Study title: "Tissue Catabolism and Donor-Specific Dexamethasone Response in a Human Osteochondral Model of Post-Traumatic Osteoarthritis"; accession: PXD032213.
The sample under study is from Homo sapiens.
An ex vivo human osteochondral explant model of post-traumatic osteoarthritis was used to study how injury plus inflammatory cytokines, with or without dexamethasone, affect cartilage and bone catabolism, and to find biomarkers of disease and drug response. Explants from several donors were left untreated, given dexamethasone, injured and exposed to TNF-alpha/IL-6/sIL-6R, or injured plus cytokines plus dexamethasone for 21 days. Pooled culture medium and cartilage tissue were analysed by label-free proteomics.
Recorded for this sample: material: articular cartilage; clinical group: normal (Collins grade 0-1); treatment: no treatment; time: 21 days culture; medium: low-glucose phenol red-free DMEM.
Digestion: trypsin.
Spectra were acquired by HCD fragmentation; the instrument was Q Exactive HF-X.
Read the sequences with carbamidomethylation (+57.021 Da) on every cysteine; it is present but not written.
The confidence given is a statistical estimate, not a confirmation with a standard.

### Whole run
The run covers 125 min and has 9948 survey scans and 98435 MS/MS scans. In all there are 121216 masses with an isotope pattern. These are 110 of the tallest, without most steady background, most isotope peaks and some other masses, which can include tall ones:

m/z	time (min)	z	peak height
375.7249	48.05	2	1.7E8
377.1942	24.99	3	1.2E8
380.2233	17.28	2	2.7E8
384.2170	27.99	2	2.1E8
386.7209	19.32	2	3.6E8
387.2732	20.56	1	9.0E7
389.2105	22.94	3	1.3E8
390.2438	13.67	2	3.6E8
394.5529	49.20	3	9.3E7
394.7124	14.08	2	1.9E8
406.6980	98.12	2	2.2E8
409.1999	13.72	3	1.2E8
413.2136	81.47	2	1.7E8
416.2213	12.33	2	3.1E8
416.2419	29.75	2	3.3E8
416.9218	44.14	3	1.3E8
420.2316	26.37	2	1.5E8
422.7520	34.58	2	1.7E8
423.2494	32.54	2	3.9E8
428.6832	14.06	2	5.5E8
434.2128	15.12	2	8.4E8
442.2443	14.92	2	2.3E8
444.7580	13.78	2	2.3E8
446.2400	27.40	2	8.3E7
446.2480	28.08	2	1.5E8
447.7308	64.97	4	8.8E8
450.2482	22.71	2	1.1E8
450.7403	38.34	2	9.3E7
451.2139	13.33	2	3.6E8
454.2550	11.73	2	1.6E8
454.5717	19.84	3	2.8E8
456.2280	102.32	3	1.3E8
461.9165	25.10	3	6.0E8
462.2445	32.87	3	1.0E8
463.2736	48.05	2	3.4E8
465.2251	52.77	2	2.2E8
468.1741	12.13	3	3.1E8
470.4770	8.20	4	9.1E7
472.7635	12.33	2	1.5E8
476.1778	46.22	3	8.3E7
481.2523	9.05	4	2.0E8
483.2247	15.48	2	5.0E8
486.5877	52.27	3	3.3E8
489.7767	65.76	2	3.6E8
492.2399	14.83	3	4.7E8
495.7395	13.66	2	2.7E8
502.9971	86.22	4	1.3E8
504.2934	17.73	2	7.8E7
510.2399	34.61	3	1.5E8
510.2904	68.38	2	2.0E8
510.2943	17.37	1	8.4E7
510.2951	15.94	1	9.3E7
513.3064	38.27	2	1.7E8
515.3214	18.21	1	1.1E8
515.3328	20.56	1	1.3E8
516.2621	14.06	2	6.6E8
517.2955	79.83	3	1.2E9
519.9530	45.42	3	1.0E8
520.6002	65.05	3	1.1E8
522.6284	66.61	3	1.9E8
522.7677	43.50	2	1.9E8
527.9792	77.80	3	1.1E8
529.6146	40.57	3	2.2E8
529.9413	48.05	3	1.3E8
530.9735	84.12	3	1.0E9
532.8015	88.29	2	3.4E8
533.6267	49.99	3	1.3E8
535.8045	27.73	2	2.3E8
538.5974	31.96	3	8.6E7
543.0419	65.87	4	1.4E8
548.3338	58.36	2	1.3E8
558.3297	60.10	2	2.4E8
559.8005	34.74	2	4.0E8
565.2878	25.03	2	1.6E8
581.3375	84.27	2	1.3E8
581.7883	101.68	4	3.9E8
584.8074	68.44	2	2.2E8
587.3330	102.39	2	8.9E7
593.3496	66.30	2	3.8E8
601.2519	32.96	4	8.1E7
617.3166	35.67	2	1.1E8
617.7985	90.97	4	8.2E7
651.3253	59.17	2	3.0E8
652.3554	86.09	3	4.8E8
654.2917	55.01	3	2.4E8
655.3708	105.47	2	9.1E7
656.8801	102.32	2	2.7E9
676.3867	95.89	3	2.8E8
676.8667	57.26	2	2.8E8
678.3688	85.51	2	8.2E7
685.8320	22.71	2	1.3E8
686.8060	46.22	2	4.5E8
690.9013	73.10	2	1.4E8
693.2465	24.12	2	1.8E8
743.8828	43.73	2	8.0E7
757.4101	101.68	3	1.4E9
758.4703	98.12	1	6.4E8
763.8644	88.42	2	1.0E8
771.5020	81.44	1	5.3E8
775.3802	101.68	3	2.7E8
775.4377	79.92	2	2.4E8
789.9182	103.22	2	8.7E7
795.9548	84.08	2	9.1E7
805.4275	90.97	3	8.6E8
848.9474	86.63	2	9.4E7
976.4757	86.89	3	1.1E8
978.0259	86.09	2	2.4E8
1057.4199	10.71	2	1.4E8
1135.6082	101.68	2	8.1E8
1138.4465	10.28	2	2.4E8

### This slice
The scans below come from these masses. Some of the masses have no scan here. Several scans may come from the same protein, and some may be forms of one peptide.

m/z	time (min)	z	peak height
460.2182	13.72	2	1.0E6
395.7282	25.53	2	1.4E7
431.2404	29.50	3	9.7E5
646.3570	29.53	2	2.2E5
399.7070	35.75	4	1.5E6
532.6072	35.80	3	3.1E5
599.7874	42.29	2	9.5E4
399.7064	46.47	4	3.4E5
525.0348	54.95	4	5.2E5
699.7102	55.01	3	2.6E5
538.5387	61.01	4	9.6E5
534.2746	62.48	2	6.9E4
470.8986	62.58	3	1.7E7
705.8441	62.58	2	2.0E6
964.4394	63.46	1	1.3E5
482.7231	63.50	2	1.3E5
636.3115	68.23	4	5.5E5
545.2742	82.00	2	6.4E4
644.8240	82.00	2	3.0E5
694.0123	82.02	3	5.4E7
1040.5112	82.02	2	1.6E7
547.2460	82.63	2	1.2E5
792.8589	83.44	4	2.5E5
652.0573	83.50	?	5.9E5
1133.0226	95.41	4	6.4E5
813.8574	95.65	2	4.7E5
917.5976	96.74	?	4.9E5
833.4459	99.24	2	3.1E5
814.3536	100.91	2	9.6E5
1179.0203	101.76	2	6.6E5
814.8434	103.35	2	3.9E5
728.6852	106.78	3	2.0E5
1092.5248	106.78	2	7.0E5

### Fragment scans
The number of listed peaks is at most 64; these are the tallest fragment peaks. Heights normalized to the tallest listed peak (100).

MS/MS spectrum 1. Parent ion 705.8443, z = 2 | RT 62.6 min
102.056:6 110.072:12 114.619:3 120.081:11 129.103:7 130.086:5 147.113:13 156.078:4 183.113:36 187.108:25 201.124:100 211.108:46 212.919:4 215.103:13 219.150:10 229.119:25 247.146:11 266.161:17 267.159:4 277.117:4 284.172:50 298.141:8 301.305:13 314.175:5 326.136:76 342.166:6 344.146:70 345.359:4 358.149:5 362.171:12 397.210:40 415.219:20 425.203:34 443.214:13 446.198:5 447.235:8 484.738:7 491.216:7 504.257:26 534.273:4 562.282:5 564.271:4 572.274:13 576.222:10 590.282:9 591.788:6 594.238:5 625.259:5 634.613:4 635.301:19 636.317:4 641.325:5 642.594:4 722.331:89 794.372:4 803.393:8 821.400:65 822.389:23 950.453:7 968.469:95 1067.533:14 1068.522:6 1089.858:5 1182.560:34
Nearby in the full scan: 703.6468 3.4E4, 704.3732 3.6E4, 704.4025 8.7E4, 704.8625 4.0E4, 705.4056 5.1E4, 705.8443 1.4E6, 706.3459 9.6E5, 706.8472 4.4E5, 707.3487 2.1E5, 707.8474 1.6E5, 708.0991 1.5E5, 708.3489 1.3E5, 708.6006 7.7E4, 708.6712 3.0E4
Peaks accounted for: y1 147.113; y2 284.172; y3 447.235; y4 504.257; y5 635.301; y6 722.331; y7 821.400; y8 968.469; y8(2+) 484.738; y9 1067.533; y9(2+) 534.273; y10 1182.560; y10(2+) 591.788; y11(2+) 641.325; b2 229.119; b3 344.146; b4 443.214; b5 590.282; y1-H2O 129.103; y1-NH3 130.086; y2-H2O 266.161; y7-H2O 803.393; y8-H2O 950.453; b2-H2O 211.108; b3-H2O 326.136; b4-H2O 425.203; b5-H2O 572.274; a1 102.056; a2 201.124; a4 415.219; internal VS 187.108; internal VD 215.103; internal VF-CO 219.150; internal VF 247.146; internal VDV 314.175; internal GYH 358.149; internal DVF 362.171; Imm-H 110.072; Imm-F 120.081
Best match: EVDVFVSMGYHK (0.99)
Protein: Hyaluronan and proteoglycan link protein 1 (HAPLN1, P10915)

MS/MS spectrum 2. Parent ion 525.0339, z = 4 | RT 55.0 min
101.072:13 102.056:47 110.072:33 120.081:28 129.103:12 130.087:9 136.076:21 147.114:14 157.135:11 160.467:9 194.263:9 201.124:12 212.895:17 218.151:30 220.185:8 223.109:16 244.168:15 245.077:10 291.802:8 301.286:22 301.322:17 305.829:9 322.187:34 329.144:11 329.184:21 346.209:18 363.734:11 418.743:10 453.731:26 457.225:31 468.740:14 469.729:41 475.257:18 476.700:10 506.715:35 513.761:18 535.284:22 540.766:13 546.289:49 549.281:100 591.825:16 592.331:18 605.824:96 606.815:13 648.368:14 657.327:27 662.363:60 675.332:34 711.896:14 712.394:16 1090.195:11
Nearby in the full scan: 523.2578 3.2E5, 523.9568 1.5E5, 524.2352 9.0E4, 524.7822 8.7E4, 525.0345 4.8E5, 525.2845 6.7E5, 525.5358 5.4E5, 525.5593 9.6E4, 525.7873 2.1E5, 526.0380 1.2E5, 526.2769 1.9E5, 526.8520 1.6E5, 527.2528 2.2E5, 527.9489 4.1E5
Peaks accounted for: y1 147.114; y2 218.151; y3 346.209; y4 475.257; y5 546.289; y6 675.332; b10(2+) 549.281; b11(2+) 605.824; b12(2+) 662.363; b13(2+) 711.896; y1-H2O 129.103; y1-NH3 130.087; y2-NH3 201.124; y3-NH3 329.184; y6-H2O 657.327; b10-NH3(2+) 540.766; internal QAE 329.144; Imm-Q 101.072; Imm-E 102.056; Imm-H 110.072; b13(2+) 13C 712.394
Best match: IHIQAENGPHLLVEAEQAK (0.98)
Protein: Hyaluronan and proteoglycan link protein 1 (HAPLN1, P10915)

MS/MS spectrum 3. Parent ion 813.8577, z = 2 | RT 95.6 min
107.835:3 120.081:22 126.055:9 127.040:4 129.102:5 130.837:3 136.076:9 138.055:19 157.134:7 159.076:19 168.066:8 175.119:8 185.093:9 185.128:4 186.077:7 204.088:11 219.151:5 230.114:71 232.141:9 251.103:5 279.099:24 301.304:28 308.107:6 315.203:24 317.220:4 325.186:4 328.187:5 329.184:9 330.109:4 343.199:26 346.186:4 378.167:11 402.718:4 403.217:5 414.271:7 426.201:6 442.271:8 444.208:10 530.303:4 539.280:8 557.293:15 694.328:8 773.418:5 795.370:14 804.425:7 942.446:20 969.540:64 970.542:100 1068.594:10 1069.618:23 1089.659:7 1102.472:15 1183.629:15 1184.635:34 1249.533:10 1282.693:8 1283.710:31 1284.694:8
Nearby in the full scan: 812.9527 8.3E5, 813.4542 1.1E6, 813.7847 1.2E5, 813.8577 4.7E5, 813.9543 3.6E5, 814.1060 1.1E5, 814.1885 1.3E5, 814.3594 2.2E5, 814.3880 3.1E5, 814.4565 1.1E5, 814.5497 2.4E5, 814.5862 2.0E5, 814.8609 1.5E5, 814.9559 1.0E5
Peaks accounted for: y1 175.119; y2 232.141; y3 346.186; y6 694.328; y7 795.370; y8 942.446; y9 1102.472; y10 1249.533; b2 279.099; b3 378.167; a2 251.103; Imm-F 120.081; Imm-Y 136.076
Best match: YDVFCFTSNFNGR (0.99)
Protein: Hyaluronan and proteoglycan link protein 1 (HAPLN1, P10915)
Apparently also in the isolation window: TGAIVDVPVGEELLGR/2 at m/z 812.95, with b2 159.076; b3 230.114; b4 343.199; b6 557.293; y7 773.418; y9 969.540; y11 1183.629

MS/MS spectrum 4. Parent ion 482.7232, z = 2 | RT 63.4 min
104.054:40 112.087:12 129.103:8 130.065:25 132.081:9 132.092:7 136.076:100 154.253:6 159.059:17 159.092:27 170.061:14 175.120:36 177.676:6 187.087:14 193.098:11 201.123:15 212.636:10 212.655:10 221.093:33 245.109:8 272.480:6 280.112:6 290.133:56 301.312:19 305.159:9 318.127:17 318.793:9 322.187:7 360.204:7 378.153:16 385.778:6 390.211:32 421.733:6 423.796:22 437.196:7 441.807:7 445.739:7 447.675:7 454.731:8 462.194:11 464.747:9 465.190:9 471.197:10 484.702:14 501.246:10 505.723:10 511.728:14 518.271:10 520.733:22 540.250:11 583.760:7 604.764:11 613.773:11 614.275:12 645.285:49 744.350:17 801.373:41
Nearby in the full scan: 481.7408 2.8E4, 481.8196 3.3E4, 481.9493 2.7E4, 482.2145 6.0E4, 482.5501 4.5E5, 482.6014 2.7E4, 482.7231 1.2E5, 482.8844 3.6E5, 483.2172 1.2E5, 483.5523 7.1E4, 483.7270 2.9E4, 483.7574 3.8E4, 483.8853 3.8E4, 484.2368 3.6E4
Peaks accounted for: y1 175.120; y2 322.187; y4 645.285; y5 744.350; y6 801.373; b2 221.093; y2-NH3 305.159; y3-NH3 465.190; a2 193.098; Imm-R-NH3 112.087; Imm-Y 136.076
Best match: YGVYCFR (0.98)
Protein: Hyaluronan and proteoglycan link protein 1 (HAPLN1, P10915)

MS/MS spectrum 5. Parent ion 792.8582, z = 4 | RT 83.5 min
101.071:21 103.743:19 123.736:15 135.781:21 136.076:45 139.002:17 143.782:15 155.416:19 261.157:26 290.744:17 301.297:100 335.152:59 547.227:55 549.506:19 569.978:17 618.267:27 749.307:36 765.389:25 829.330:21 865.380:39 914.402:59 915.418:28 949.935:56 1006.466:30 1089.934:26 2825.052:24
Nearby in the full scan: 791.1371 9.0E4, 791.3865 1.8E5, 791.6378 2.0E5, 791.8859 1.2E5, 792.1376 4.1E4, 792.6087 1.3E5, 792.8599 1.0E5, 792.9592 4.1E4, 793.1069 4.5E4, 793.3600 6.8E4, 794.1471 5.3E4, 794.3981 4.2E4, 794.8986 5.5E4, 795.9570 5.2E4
Peaks accounted for: y2 335.152; y4 547.227; y5 618.267; y6 749.307; b16(2+) 914.402; b17(2+) 949.935; b18(2+) 1006.466; Imm-Q 101.071; Imm-Y 136.076
Best match: KLCADQECSHPISMAVALQDYMAPDCR via the M+2 peak (0.90)
Protein: Melanoma-derived growth regulatory protein (MIA, Q16674)

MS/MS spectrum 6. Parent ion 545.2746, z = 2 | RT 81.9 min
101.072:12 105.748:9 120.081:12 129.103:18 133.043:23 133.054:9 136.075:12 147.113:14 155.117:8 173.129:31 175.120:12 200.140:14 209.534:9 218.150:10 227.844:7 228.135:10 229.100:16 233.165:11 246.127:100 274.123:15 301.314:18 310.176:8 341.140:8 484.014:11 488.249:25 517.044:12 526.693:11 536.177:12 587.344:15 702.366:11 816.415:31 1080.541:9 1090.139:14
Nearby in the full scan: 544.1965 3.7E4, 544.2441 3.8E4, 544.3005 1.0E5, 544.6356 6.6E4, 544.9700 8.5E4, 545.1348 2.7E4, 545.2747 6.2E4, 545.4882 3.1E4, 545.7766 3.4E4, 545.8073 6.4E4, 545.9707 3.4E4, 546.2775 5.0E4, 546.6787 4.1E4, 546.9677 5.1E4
Peaks accounted for: y1 147.113; y2 218.150; y6 587.344; y7 702.366; y8 816.415; b2 274.123; y1-H2O 129.103; y2-H2O 200.140; a1 133.043; a2 246.127; internal LN 228.135; Imm-Q 101.072
Best match: CLNDGAQIAK (0.99)
Protein: Hyaluronan and proteoglycan link protein 1 (HAPLN1, P10915)

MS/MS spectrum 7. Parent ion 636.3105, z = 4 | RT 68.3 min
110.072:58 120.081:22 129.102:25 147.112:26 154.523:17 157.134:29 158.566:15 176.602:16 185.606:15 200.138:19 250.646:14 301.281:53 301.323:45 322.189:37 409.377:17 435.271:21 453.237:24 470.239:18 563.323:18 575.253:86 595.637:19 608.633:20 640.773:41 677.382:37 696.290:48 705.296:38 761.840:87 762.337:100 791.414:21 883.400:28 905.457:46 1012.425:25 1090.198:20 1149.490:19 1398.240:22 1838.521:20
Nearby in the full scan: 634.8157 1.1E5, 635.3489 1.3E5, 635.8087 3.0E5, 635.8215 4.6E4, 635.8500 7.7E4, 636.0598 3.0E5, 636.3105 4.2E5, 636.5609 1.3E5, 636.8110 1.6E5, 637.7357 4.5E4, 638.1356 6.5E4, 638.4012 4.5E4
Peaks accounted for: y1 147.112; y7 883.400; y8 1012.425; y9 1149.490; y9(2+) 575.253; y10(2+) 640.773; y11(2+) 705.296; y12(2+) 761.840; b3 322.189; b4 435.271; b5 563.323; b6 677.382; b7 791.414; b8 905.457; b8(2+) 453.237; y1-H2O 129.102; y11-H2O(2+) 696.290; a2 157.134; internal LQNN 470.239; Imm-H 110.072; Imm-F 120.081; y12(2+) 13C 762.337
Best match: ALHLQNNNILEMHEDTFCNVK via the M+2 peak (0.99)
Protein: Epiphycan (EPYC, Q99645)

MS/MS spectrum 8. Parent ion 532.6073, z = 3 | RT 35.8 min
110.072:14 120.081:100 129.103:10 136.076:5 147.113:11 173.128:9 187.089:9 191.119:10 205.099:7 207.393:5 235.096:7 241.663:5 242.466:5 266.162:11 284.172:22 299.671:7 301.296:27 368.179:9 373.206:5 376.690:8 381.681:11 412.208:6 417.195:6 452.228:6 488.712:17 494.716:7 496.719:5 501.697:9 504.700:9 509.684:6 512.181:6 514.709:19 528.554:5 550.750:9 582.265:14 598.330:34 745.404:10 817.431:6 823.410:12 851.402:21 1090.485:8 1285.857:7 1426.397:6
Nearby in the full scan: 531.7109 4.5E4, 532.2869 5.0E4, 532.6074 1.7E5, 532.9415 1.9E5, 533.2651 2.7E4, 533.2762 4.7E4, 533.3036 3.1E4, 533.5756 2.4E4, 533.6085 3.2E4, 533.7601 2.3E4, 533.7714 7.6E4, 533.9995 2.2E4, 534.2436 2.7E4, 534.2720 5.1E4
Peaks accounted for: y1 147.113; y2 284.172; y6 598.330; y6(2+) 299.671; y7 745.404; y7(2+) 373.206; b4 582.265; b7 851.402; y1-H2O 129.103; y2-H2O 266.162; b6-H2O(2+) 381.681; b7-H2O(2+) 417.195; a7 823.410; internal FG 205.099; Imm-H 110.072; Imm-F 120.081; Imm-Y 136.076
Best match: FYRDPTAFGSGIHK (0.90)
Protein: Hyaluronan and proteoglycan link protein 1 (HAPLN1, P10915)

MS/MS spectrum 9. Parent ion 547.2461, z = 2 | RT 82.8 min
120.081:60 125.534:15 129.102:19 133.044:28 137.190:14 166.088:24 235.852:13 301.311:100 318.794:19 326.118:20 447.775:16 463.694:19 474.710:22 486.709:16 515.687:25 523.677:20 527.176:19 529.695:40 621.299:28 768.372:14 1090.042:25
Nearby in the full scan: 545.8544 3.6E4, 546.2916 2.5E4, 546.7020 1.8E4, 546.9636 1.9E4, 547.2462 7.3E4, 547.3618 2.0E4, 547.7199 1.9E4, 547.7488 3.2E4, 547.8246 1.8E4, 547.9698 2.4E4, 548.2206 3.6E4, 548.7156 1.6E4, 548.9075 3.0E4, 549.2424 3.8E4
Peaks accounted for: y1 166.088; y2 326.118; b5 621.299; b6 768.372; Imm-F 120.081; Imm-C(cam) 133.044
Best match: SRYDVFCF (0.70)
Protein: Hyaluronan and proteoglycan link protein 1 (HAPLN1, P10915), if the peptide is right

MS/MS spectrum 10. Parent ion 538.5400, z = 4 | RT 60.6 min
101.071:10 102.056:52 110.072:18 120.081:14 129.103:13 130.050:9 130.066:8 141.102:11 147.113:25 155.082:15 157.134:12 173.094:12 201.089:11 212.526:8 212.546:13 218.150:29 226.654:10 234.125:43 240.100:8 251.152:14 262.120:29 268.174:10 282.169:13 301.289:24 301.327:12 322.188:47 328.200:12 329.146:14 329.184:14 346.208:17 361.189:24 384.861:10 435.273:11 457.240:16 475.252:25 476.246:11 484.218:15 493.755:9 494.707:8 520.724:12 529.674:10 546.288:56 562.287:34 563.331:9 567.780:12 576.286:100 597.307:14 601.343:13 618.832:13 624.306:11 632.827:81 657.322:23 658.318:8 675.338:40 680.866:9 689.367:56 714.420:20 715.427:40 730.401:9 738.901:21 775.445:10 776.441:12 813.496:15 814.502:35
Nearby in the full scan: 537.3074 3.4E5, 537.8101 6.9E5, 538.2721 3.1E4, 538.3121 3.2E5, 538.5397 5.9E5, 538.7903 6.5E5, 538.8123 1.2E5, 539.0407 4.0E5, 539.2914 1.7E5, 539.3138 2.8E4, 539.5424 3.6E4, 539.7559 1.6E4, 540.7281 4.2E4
Against scan 2, the neutral mass is about 54.02 Da heavier. The peaks in common include scan 2's y1, y2, y3, y4, y5 and y6. Shifted by that mass, divided by the ion's charge: scan 2's b10(2+) to 576.286 (b11(2+) here), b11(2+) to 632.827 (b12(2+) here), b12(2+) to 689.367 (b13(2+) here), b13(2+) to 738.901 (b14(2+) here).
Peaks accounted for: y1 147.113; y2 218.150; y3 346.208; y4 475.252; y5 546.288; y6 675.338; b3 322.188; b4 435.273; b5 563.331; b5(2+) 282.169; b11(2+) 576.286; b12(2+) 632.827; b13(2+) 689.367; b14(2+) 738.901; y1-H2O 129.103; y3-H2O 328.200; y3-NH3 329.184; y4-H2O 457.240; y6-H2O 657.322; a2 157.134; internal GP 155.082; internal AE-CO 173.094; internal AE 201.089; internal IH 251.152; internal QAE 329.146; Imm-Q 101.071; Imm-E 102.056; Imm-H 110.072
Best match: AIHIQAEN(-17.03)GPHLLVEAEQAK (0.65)
Protein: Hyaluronan and proteoglycan link protein 1 (HAPLN1, P10915), if the peptide is right

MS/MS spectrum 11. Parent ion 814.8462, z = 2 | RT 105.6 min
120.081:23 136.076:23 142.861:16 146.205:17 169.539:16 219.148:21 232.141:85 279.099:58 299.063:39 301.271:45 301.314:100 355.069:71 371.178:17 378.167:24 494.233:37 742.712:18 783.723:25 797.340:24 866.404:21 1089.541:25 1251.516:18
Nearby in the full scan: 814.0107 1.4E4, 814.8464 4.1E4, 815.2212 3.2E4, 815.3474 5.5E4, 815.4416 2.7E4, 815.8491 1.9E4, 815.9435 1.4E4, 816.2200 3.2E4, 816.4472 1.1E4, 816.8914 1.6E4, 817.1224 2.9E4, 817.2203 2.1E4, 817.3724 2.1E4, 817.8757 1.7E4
Compared with scan 3, the neutral mass is about 1.98 Da heavier. Shared peaks include scan 3's b2, b3 and y2. Moved by the same mass: scan 3's y7 to 797.340, y10 to 1251.516.
Peaks accounted for: y2 232.141; y4 494.233; y7 797.340; y10 1251.516; b2 279.099; b3 378.167; Imm-F 120.081; Imm-Y 136.076
Best match: YDVFCFTSN(+0.98)FN(+0.98)GR (0.70)
Protein: Hyaluronan and proteoglycan link protein 1 (HAPLN1, P10915), if the peptide is right

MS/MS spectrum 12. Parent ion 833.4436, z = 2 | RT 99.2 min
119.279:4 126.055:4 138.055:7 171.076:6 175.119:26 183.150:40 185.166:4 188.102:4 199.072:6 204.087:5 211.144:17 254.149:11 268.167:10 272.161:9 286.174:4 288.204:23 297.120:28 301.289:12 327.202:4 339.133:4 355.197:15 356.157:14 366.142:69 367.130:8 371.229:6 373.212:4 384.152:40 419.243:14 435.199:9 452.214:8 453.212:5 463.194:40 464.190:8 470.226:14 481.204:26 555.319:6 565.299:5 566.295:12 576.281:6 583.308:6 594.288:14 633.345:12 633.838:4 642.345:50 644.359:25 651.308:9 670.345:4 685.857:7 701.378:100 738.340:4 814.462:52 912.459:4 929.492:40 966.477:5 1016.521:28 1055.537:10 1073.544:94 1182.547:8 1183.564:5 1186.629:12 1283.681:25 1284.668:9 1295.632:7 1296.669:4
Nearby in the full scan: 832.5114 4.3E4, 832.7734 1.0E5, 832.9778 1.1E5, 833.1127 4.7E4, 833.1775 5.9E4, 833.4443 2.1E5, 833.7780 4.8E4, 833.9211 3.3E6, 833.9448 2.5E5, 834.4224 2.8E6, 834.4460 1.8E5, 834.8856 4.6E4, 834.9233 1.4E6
Peaks accounted for: y1 175.119; y8 966.477; y10 1182.547; y11 1295.632; b3 272.161; b4 371.229; b3-H2O 254.149
Best match: ASLVITDLTLEDYGR (0.25)
Protein: Hyaluronan and proteoglycan link protein 1 (HAPLN1, P10915), if the peptide is right

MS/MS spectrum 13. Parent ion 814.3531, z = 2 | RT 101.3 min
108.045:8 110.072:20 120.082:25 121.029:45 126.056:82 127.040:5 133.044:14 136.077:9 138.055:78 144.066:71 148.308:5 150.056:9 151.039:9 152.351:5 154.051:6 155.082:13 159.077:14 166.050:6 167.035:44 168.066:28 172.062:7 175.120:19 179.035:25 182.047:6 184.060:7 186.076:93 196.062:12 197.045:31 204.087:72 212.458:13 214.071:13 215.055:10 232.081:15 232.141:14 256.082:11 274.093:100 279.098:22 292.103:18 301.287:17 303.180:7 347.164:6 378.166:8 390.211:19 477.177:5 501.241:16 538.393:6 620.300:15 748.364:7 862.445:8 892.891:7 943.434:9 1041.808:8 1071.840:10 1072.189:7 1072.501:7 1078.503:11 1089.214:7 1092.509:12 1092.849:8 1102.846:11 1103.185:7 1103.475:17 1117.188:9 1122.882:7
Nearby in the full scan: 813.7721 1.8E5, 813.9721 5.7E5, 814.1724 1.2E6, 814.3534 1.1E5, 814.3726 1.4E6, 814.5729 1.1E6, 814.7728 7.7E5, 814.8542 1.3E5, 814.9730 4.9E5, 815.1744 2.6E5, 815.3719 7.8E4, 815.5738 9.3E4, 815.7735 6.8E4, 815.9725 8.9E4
Against scan 3, this peptide measures about 0.99 Da heavier. Shared peaks include that scan's b2, b3, y1 and y2. Shifted by that mass: scan 3's y8 to 943.434, y9 to 1103.475.
Peaks accounted for: y1 175.120; y2 232.141; y3 347.164; y8 943.434; y9 1103.475; b2 279.098; b3 378.166; Imm-F 120.082; Imm-C(cam) 133.044; Imm-Y 136.077
Best match: YDVFCFTSNFN(+0.98)GR (0.70)
Protein: Hyaluronan and proteoglycan link protein 1 (HAPLN1, P10915), if the peptide is right

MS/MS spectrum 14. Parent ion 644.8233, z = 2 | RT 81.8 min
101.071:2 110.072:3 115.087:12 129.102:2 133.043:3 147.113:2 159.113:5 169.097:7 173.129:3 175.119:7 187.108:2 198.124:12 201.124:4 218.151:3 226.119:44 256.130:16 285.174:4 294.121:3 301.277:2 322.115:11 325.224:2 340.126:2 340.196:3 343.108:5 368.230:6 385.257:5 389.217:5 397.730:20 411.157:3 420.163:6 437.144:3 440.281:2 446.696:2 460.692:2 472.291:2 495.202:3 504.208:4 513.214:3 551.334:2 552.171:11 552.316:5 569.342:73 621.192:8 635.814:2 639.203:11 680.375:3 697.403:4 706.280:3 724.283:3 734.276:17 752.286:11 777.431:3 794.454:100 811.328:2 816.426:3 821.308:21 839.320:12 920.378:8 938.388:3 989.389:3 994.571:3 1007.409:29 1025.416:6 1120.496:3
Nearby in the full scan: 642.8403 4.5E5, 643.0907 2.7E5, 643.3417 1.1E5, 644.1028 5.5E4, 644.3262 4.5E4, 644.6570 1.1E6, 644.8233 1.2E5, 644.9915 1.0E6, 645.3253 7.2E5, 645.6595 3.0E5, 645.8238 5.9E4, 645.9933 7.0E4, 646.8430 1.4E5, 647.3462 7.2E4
Peaks accounted for: y1 147.113; y2 218.151; y8 816.426; y1-H2O 129.102; y2-NH3 201.124; b3-NH3 343.108; a1 101.071; p-H2O(2+) 635.814; Imm-C(cam) 133.043
Best match: QACLNDGAQIAK (0.40)
Protein: Hyaluronan and proteoglycan link protein 1 (HAPLN1, P10915), if the peptide is right

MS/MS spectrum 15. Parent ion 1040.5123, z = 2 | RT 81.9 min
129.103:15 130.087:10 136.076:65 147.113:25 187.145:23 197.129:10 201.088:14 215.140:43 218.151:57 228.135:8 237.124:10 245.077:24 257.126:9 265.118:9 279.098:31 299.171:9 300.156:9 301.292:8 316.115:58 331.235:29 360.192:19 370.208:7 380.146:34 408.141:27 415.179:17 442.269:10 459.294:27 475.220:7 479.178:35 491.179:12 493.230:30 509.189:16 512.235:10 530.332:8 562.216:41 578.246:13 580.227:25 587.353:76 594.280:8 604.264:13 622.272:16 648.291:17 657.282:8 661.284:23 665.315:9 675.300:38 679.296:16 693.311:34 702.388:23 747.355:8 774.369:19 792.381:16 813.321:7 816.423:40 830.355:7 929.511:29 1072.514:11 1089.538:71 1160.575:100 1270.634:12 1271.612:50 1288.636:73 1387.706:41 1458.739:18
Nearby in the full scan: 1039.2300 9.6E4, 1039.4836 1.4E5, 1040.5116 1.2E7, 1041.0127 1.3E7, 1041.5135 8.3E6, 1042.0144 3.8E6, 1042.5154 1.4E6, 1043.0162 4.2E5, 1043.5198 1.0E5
Relative to scan 6, this peptide measures about 990.48 Da heavier. The two peak together, so the shorter may have broken off the longer in the ion source. Shared peaks include scan 6's y1, y2, y6 and y8.
Peaks accounted for: y1 147.113; y2 218.151; y3 331.235; y4 459.294; y5 530.332; y6 587.353; y8 816.423; y9 929.511; y10 1089.538; y11 1160.575; y12 1288.636; y13 1387.706; y14 1458.739; b2 215.140; b4 493.230; b5 622.272; b6 693.311; b7 792.381; y1-H2O 129.103; y1-NH3 130.087; y4-NH3 442.269; y10-NH3 1072.514; y12-H2O 1270.634; y12-NH3 1271.612; b2-H2O 197.129; b3-H2O 360.192; b4-H2O 475.220; b5-H2O 604.264; b6-H2O 675.300; b7-H2O 774.369; a2 187.145; a5 594.280; a6 665.315; internal EA 201.088; internal VQ 228.135; internal TY-CO 237.124; internal DE 245.077; internal GAQ 257.126; internal TY 265.118; internal YD 279.098; internal AVQ 299.171; internal EAV 300.156; internal DEA 316.115; internal AVQA 370.208; internal TYD 380.146; internal YDE 408.141; internal YDEA 479.178; internal TYDE 509.189; Imm-Y 136.076
Best match: LTYDEAVQACLNDGAQIAK (0.99)
Protein: Hyaluronan and proteoglycan link protein 1 (HAPLN1, P10915)

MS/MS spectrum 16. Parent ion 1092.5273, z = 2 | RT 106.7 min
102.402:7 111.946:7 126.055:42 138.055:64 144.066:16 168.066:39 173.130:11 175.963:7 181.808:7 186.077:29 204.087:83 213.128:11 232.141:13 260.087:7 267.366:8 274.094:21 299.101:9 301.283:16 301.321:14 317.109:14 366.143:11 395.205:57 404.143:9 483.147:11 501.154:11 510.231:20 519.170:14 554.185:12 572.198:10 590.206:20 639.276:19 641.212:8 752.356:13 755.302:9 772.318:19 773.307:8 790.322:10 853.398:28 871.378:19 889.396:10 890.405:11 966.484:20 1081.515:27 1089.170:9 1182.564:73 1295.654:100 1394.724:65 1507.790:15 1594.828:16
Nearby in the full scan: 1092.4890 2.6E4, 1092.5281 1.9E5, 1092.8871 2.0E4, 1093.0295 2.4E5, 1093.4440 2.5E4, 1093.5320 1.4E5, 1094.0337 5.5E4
Peaks accounted for: y2 232.141; y3 395.205; y4 510.231; y5 639.276; y6 752.356; y7 853.398; y8 966.484; y9 1081.515; y10 1182.564; y11 1295.654; y12 1394.724; y13 1507.790; y14 1594.828; b4 317.109; b5 404.143; b6 519.170; b7 590.206; b9 790.322; b10 889.396; b4-H2O 299.101; b6-H2O 501.154; b7-H2O 572.198; b9-H2O 772.318; b10-H2O 871.378; internal GSD 260.087; b10 13C 890.405
Best match: GGSDSDASLVITDLTLEDYGR (0.99)
Protein: Hyaluronan and proteoglycan link protein 1 (HAPLN1, P10915)

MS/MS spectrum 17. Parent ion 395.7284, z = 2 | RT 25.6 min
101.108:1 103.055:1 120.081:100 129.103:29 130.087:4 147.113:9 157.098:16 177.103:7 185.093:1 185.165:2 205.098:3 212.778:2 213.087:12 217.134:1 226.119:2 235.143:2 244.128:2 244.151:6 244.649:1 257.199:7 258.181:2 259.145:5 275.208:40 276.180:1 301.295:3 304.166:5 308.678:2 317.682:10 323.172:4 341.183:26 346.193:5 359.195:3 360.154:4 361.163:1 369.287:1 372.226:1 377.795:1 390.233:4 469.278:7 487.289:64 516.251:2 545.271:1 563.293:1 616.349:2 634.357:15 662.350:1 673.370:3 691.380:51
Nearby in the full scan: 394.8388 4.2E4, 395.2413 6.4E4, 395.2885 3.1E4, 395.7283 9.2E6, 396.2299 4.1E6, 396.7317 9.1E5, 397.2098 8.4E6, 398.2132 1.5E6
Peaks accounted for: y1 147.113; y2 275.208; y3 390.233; y4 487.289; y4(2+) 244.151; y5 634.357; y5(2+) 317.682; y6 691.380; y6(2+) 346.193; b2 157.098; b3 304.166; b5 516.251; y1-NH3 130.087; y2-H2O 257.199; y2-NH3 258.181; y3-H2O 372.226; y4-H2O 469.278; y4-H2O(2+) 235.143; y5-H2O 616.349; y5-H2O(2+) 308.678; y6-H2O 673.370; a2 129.103; internal GF-CO 177.103; internal PD-CO 185.093; internal GF 205.098; internal PD 213.087; internal DK 244.128; internal PDK 341.183; internal FPD 360.154; Imm-K 101.108; Imm-F 120.081
Best match: VGFPDKK (0.99)
Protein: Hyaluronan and proteoglycan link protein 1 (HAPLN1, P10915)

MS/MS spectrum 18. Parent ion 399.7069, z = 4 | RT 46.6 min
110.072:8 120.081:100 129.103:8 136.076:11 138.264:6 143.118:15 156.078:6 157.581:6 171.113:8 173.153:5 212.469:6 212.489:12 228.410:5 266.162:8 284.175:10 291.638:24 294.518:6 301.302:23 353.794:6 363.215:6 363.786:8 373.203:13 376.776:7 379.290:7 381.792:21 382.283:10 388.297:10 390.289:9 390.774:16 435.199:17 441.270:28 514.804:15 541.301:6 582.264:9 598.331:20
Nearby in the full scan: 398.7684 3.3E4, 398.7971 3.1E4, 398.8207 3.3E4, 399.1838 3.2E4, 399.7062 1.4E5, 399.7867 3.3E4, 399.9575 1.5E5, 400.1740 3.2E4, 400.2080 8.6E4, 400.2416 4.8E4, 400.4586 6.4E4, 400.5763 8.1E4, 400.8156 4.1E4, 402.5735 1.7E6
The same neutral mass as scan 8, at another charge, but 11 min later. Recurring here: that scan's b4, y2, y6 and y7(2+).
Peaks accounted for: y2 284.175; y5 541.301; y6 598.331; y7(2+) 373.203; b4 582.264; b4(2+) 291.638; y1-H2O 129.103; y2-H2O 266.162; internal GI-CO 143.118; internal GI 171.113; internal YRD 435.199; Imm-H 110.072; Imm-F 120.081; Imm-Y 136.076
Best match: FYRDPTAFGSGIHK (0.90)
Protein: Hyaluronan and proteoglycan link protein 1 (HAPLN1, P10915)

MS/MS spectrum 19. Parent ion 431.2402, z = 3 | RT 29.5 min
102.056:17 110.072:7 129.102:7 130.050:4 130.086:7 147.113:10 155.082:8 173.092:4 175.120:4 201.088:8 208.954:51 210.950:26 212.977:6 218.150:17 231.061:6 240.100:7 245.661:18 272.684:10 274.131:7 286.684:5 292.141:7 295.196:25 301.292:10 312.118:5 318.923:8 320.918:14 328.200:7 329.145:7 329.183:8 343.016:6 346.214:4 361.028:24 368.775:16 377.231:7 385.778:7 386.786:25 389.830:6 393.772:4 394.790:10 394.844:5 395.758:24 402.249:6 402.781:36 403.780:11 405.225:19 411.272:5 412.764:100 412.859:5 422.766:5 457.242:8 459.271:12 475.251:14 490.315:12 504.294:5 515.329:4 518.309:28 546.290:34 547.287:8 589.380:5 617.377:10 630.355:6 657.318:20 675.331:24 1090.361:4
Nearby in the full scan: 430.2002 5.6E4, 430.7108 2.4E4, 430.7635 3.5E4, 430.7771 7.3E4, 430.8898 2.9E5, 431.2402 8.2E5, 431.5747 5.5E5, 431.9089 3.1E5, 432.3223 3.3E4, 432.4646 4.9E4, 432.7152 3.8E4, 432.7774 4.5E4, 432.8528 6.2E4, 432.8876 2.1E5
Against scan 2, this peptide measures about 805.41 Da lighter. Shared peaks include that scan's y1, y2, y4, y5 and y6.
Peaks accounted for: y1 147.113; y2 218.150; y4 475.251; y5 546.290; y6 675.331; b2 155.082; b3 292.141; b4 405.225; b5 518.309; b6 617.377; y1-H2O 129.102; y1-NH3 130.086; y3-H2O 328.200; y3-NH3 329.183; y4-H2O 457.242; y6-H2O 657.318; b3-H2O 274.131; a4 377.231; a5 490.315; a6 589.380; internal AEQ 329.145; Imm-E 102.056; Imm-H 110.072
Best match: GPHLLVEAEQAK (0.99)
Protein: Hyaluronan and proteoglycan link protein 1 (HAPLN1, P10915)

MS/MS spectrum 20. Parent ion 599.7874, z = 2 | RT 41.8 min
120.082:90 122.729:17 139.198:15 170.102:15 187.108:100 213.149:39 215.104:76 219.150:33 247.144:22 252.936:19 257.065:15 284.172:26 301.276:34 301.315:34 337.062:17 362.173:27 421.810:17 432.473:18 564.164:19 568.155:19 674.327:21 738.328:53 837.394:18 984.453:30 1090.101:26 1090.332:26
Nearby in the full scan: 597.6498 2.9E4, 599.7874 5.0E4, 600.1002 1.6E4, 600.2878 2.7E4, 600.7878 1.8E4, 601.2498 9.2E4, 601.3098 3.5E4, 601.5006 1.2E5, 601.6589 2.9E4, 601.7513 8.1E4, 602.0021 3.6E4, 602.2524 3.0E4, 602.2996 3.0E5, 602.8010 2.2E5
Peaks accounted for: y2 284.172; y6 738.328; y7 837.394; y8 984.453; b2 215.104; b3 362.173; y6-CH4SO 674.327; a2 187.108; internal VF-CO 219.150; internal VF 247.144; Imm-F 120.082
Best match: DVFVSM(+15.99)GYHK (0.65)
Protein: Hyaluronan and proteoglycan link protein 1 (HAPLN1, P10915), if the peptide is right

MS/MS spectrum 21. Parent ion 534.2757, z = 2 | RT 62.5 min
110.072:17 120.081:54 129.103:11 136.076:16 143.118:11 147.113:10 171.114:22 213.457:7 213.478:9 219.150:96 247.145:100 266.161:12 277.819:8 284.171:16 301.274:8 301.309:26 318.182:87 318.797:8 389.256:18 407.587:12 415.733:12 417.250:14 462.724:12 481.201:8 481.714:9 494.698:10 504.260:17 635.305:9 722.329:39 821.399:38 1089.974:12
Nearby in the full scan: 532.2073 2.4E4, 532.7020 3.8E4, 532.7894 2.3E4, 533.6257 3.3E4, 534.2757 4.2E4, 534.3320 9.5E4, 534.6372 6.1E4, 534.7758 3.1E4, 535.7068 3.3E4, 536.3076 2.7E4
Compared with scan 1, this peptide measures about 343.14 Da lighter. The peaks in common include scan 1's y1, y2, y4, y5, y6 and y7. Shifted by that mass: that scan's b5 to 247.145 (b2 here).
Peaks accounted for: y1 147.113; y2 284.171; y4 504.260; y5 635.305; y6 722.329; y7 821.399; b2 247.145; y1-H2O 129.103; y2-H2O 266.161; a2 219.150; Imm-H 110.072; Imm-F 120.081; Imm-Y 136.076
Best match: VFVSMGYHK (0.99)
Protein: Hyaluronan and proteoglycan link protein 1 (HAPLN1, P10915)

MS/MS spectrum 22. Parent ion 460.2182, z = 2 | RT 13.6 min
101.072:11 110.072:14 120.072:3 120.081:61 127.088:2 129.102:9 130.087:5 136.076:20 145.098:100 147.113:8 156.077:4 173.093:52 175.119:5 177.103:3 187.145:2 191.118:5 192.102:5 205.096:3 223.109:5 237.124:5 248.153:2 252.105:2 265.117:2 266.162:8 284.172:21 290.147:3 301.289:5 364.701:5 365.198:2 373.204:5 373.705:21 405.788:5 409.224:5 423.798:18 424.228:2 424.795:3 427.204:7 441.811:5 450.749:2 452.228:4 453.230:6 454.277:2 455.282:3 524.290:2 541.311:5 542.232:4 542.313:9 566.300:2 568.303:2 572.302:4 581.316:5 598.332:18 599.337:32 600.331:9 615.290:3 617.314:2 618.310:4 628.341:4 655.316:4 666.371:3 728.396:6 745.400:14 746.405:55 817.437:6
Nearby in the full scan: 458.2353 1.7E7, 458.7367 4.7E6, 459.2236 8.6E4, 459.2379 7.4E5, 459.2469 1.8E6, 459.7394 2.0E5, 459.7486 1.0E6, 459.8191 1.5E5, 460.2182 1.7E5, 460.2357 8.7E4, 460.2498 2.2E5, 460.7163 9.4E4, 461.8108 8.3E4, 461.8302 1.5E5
Peaks accounted for: y1 175.119; y2 290.147; y3 427.204; y4 542.232; y5 655.316; b2 265.117; a2 237.124; Imm-H 110.072; Imm-Y 136.076
Best match: YTLDHDR (0.75)
Protein: Hyaluronan and proteoglycan link protein 1 (HAPLN1, P10915), if the peptide is right

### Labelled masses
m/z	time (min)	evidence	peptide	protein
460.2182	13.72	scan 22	YTLDHDR (uncertain)	HAPLN1, if the peptide is right
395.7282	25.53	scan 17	VGFPDKK	HAPLN1
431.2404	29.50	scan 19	GPHLLVEAEQAK	HAPLN1
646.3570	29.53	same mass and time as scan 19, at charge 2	GPHLLVEAEQAK	HAPLN1
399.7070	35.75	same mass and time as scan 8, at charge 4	FYRDPTAFGSGIHK	HAPLN1
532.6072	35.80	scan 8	FYRDPTAFGSGIHK	HAPLN1
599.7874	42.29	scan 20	DVFVSM(+15.99)GYHK (uncertain)	HAPLN1, if the peptide is right
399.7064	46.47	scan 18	FYRDPTAFGSGIHK	HAPLN1
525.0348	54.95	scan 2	IHIQAENGPHLLVEAEQAK	HAPLN1
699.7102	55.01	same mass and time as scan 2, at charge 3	IHIQAENGPHLLVEAEQAK	HAPLN1
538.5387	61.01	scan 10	AIHIQAEN(-17.03)GPHLLVEAEQAK (uncertain)	HAPLN1, if the peptide is right
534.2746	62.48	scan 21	VFVSMGYHK	HAPLN1
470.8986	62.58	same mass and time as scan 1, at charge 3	EVDVFVSMGYHK	HAPLN1
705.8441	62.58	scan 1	EVDVFVSMGYHK	HAPLN1
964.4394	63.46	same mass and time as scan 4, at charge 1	YGVYCFR	HAPLN1
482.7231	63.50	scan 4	YGVYCFR	HAPLN1
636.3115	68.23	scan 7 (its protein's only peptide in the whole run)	ALHLQNNNILEMHEDTFCNVK via the M+2 peak	EPYC (rests on one peptide)
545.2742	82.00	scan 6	CLNDGAQIAK	HAPLN1
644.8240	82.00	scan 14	QACLNDGAQIAK (only a guess)	HAPLN1, if the peptide is right
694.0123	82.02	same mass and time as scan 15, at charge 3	LTYDEAVQACLNDGAQIAK	HAPLN1
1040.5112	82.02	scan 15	LTYDEAVQACLNDGAQIAK	HAPLN1
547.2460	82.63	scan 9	SRYDVFCF (uncertain)	HAPLN1, if the peptide is right
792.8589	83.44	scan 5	KLCADQECSHPISMAVALQDYMAPDCR via the M+2 peak	MIA
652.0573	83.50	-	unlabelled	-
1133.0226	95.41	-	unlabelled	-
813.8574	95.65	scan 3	YDVFCFTSNFNGR	HAPLN1
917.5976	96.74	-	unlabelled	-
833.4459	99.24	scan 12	ASLVITDLTLEDYGR (only a guess)	HAPLN1, if the peptide is right
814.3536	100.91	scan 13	YDVFCFTSNFN(+0.98)GR (uncertain)	HAPLN1, if the peptide is right
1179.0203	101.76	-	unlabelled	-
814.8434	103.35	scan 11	YDVFCFTSN(+0.98)FN(+0.98)GR (uncertain)	HAPLN1, if the peptide is right
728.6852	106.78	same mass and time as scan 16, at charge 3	GGSDSDASLVITDLTLEDYGR	HAPLN1
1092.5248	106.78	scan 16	GGSDSDASLVITDLTLEDYGR	HAPLN1

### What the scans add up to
- Scans 1, 2, 3, 4, 6, 8, 15, 16, 17, 18, 19 and 21: 11 peptides of Hyaluronan and proteoglycan link protein 1 (HAPLN1, P10915). These scans cover residues 30-48, 63-76, 91-102, 116-136, 248-260, 270-288, 335-341 and 345-351 of its 354 residues. Scans 9, 10, 11, 12, 13, 14, 20 and 22 may belong here too.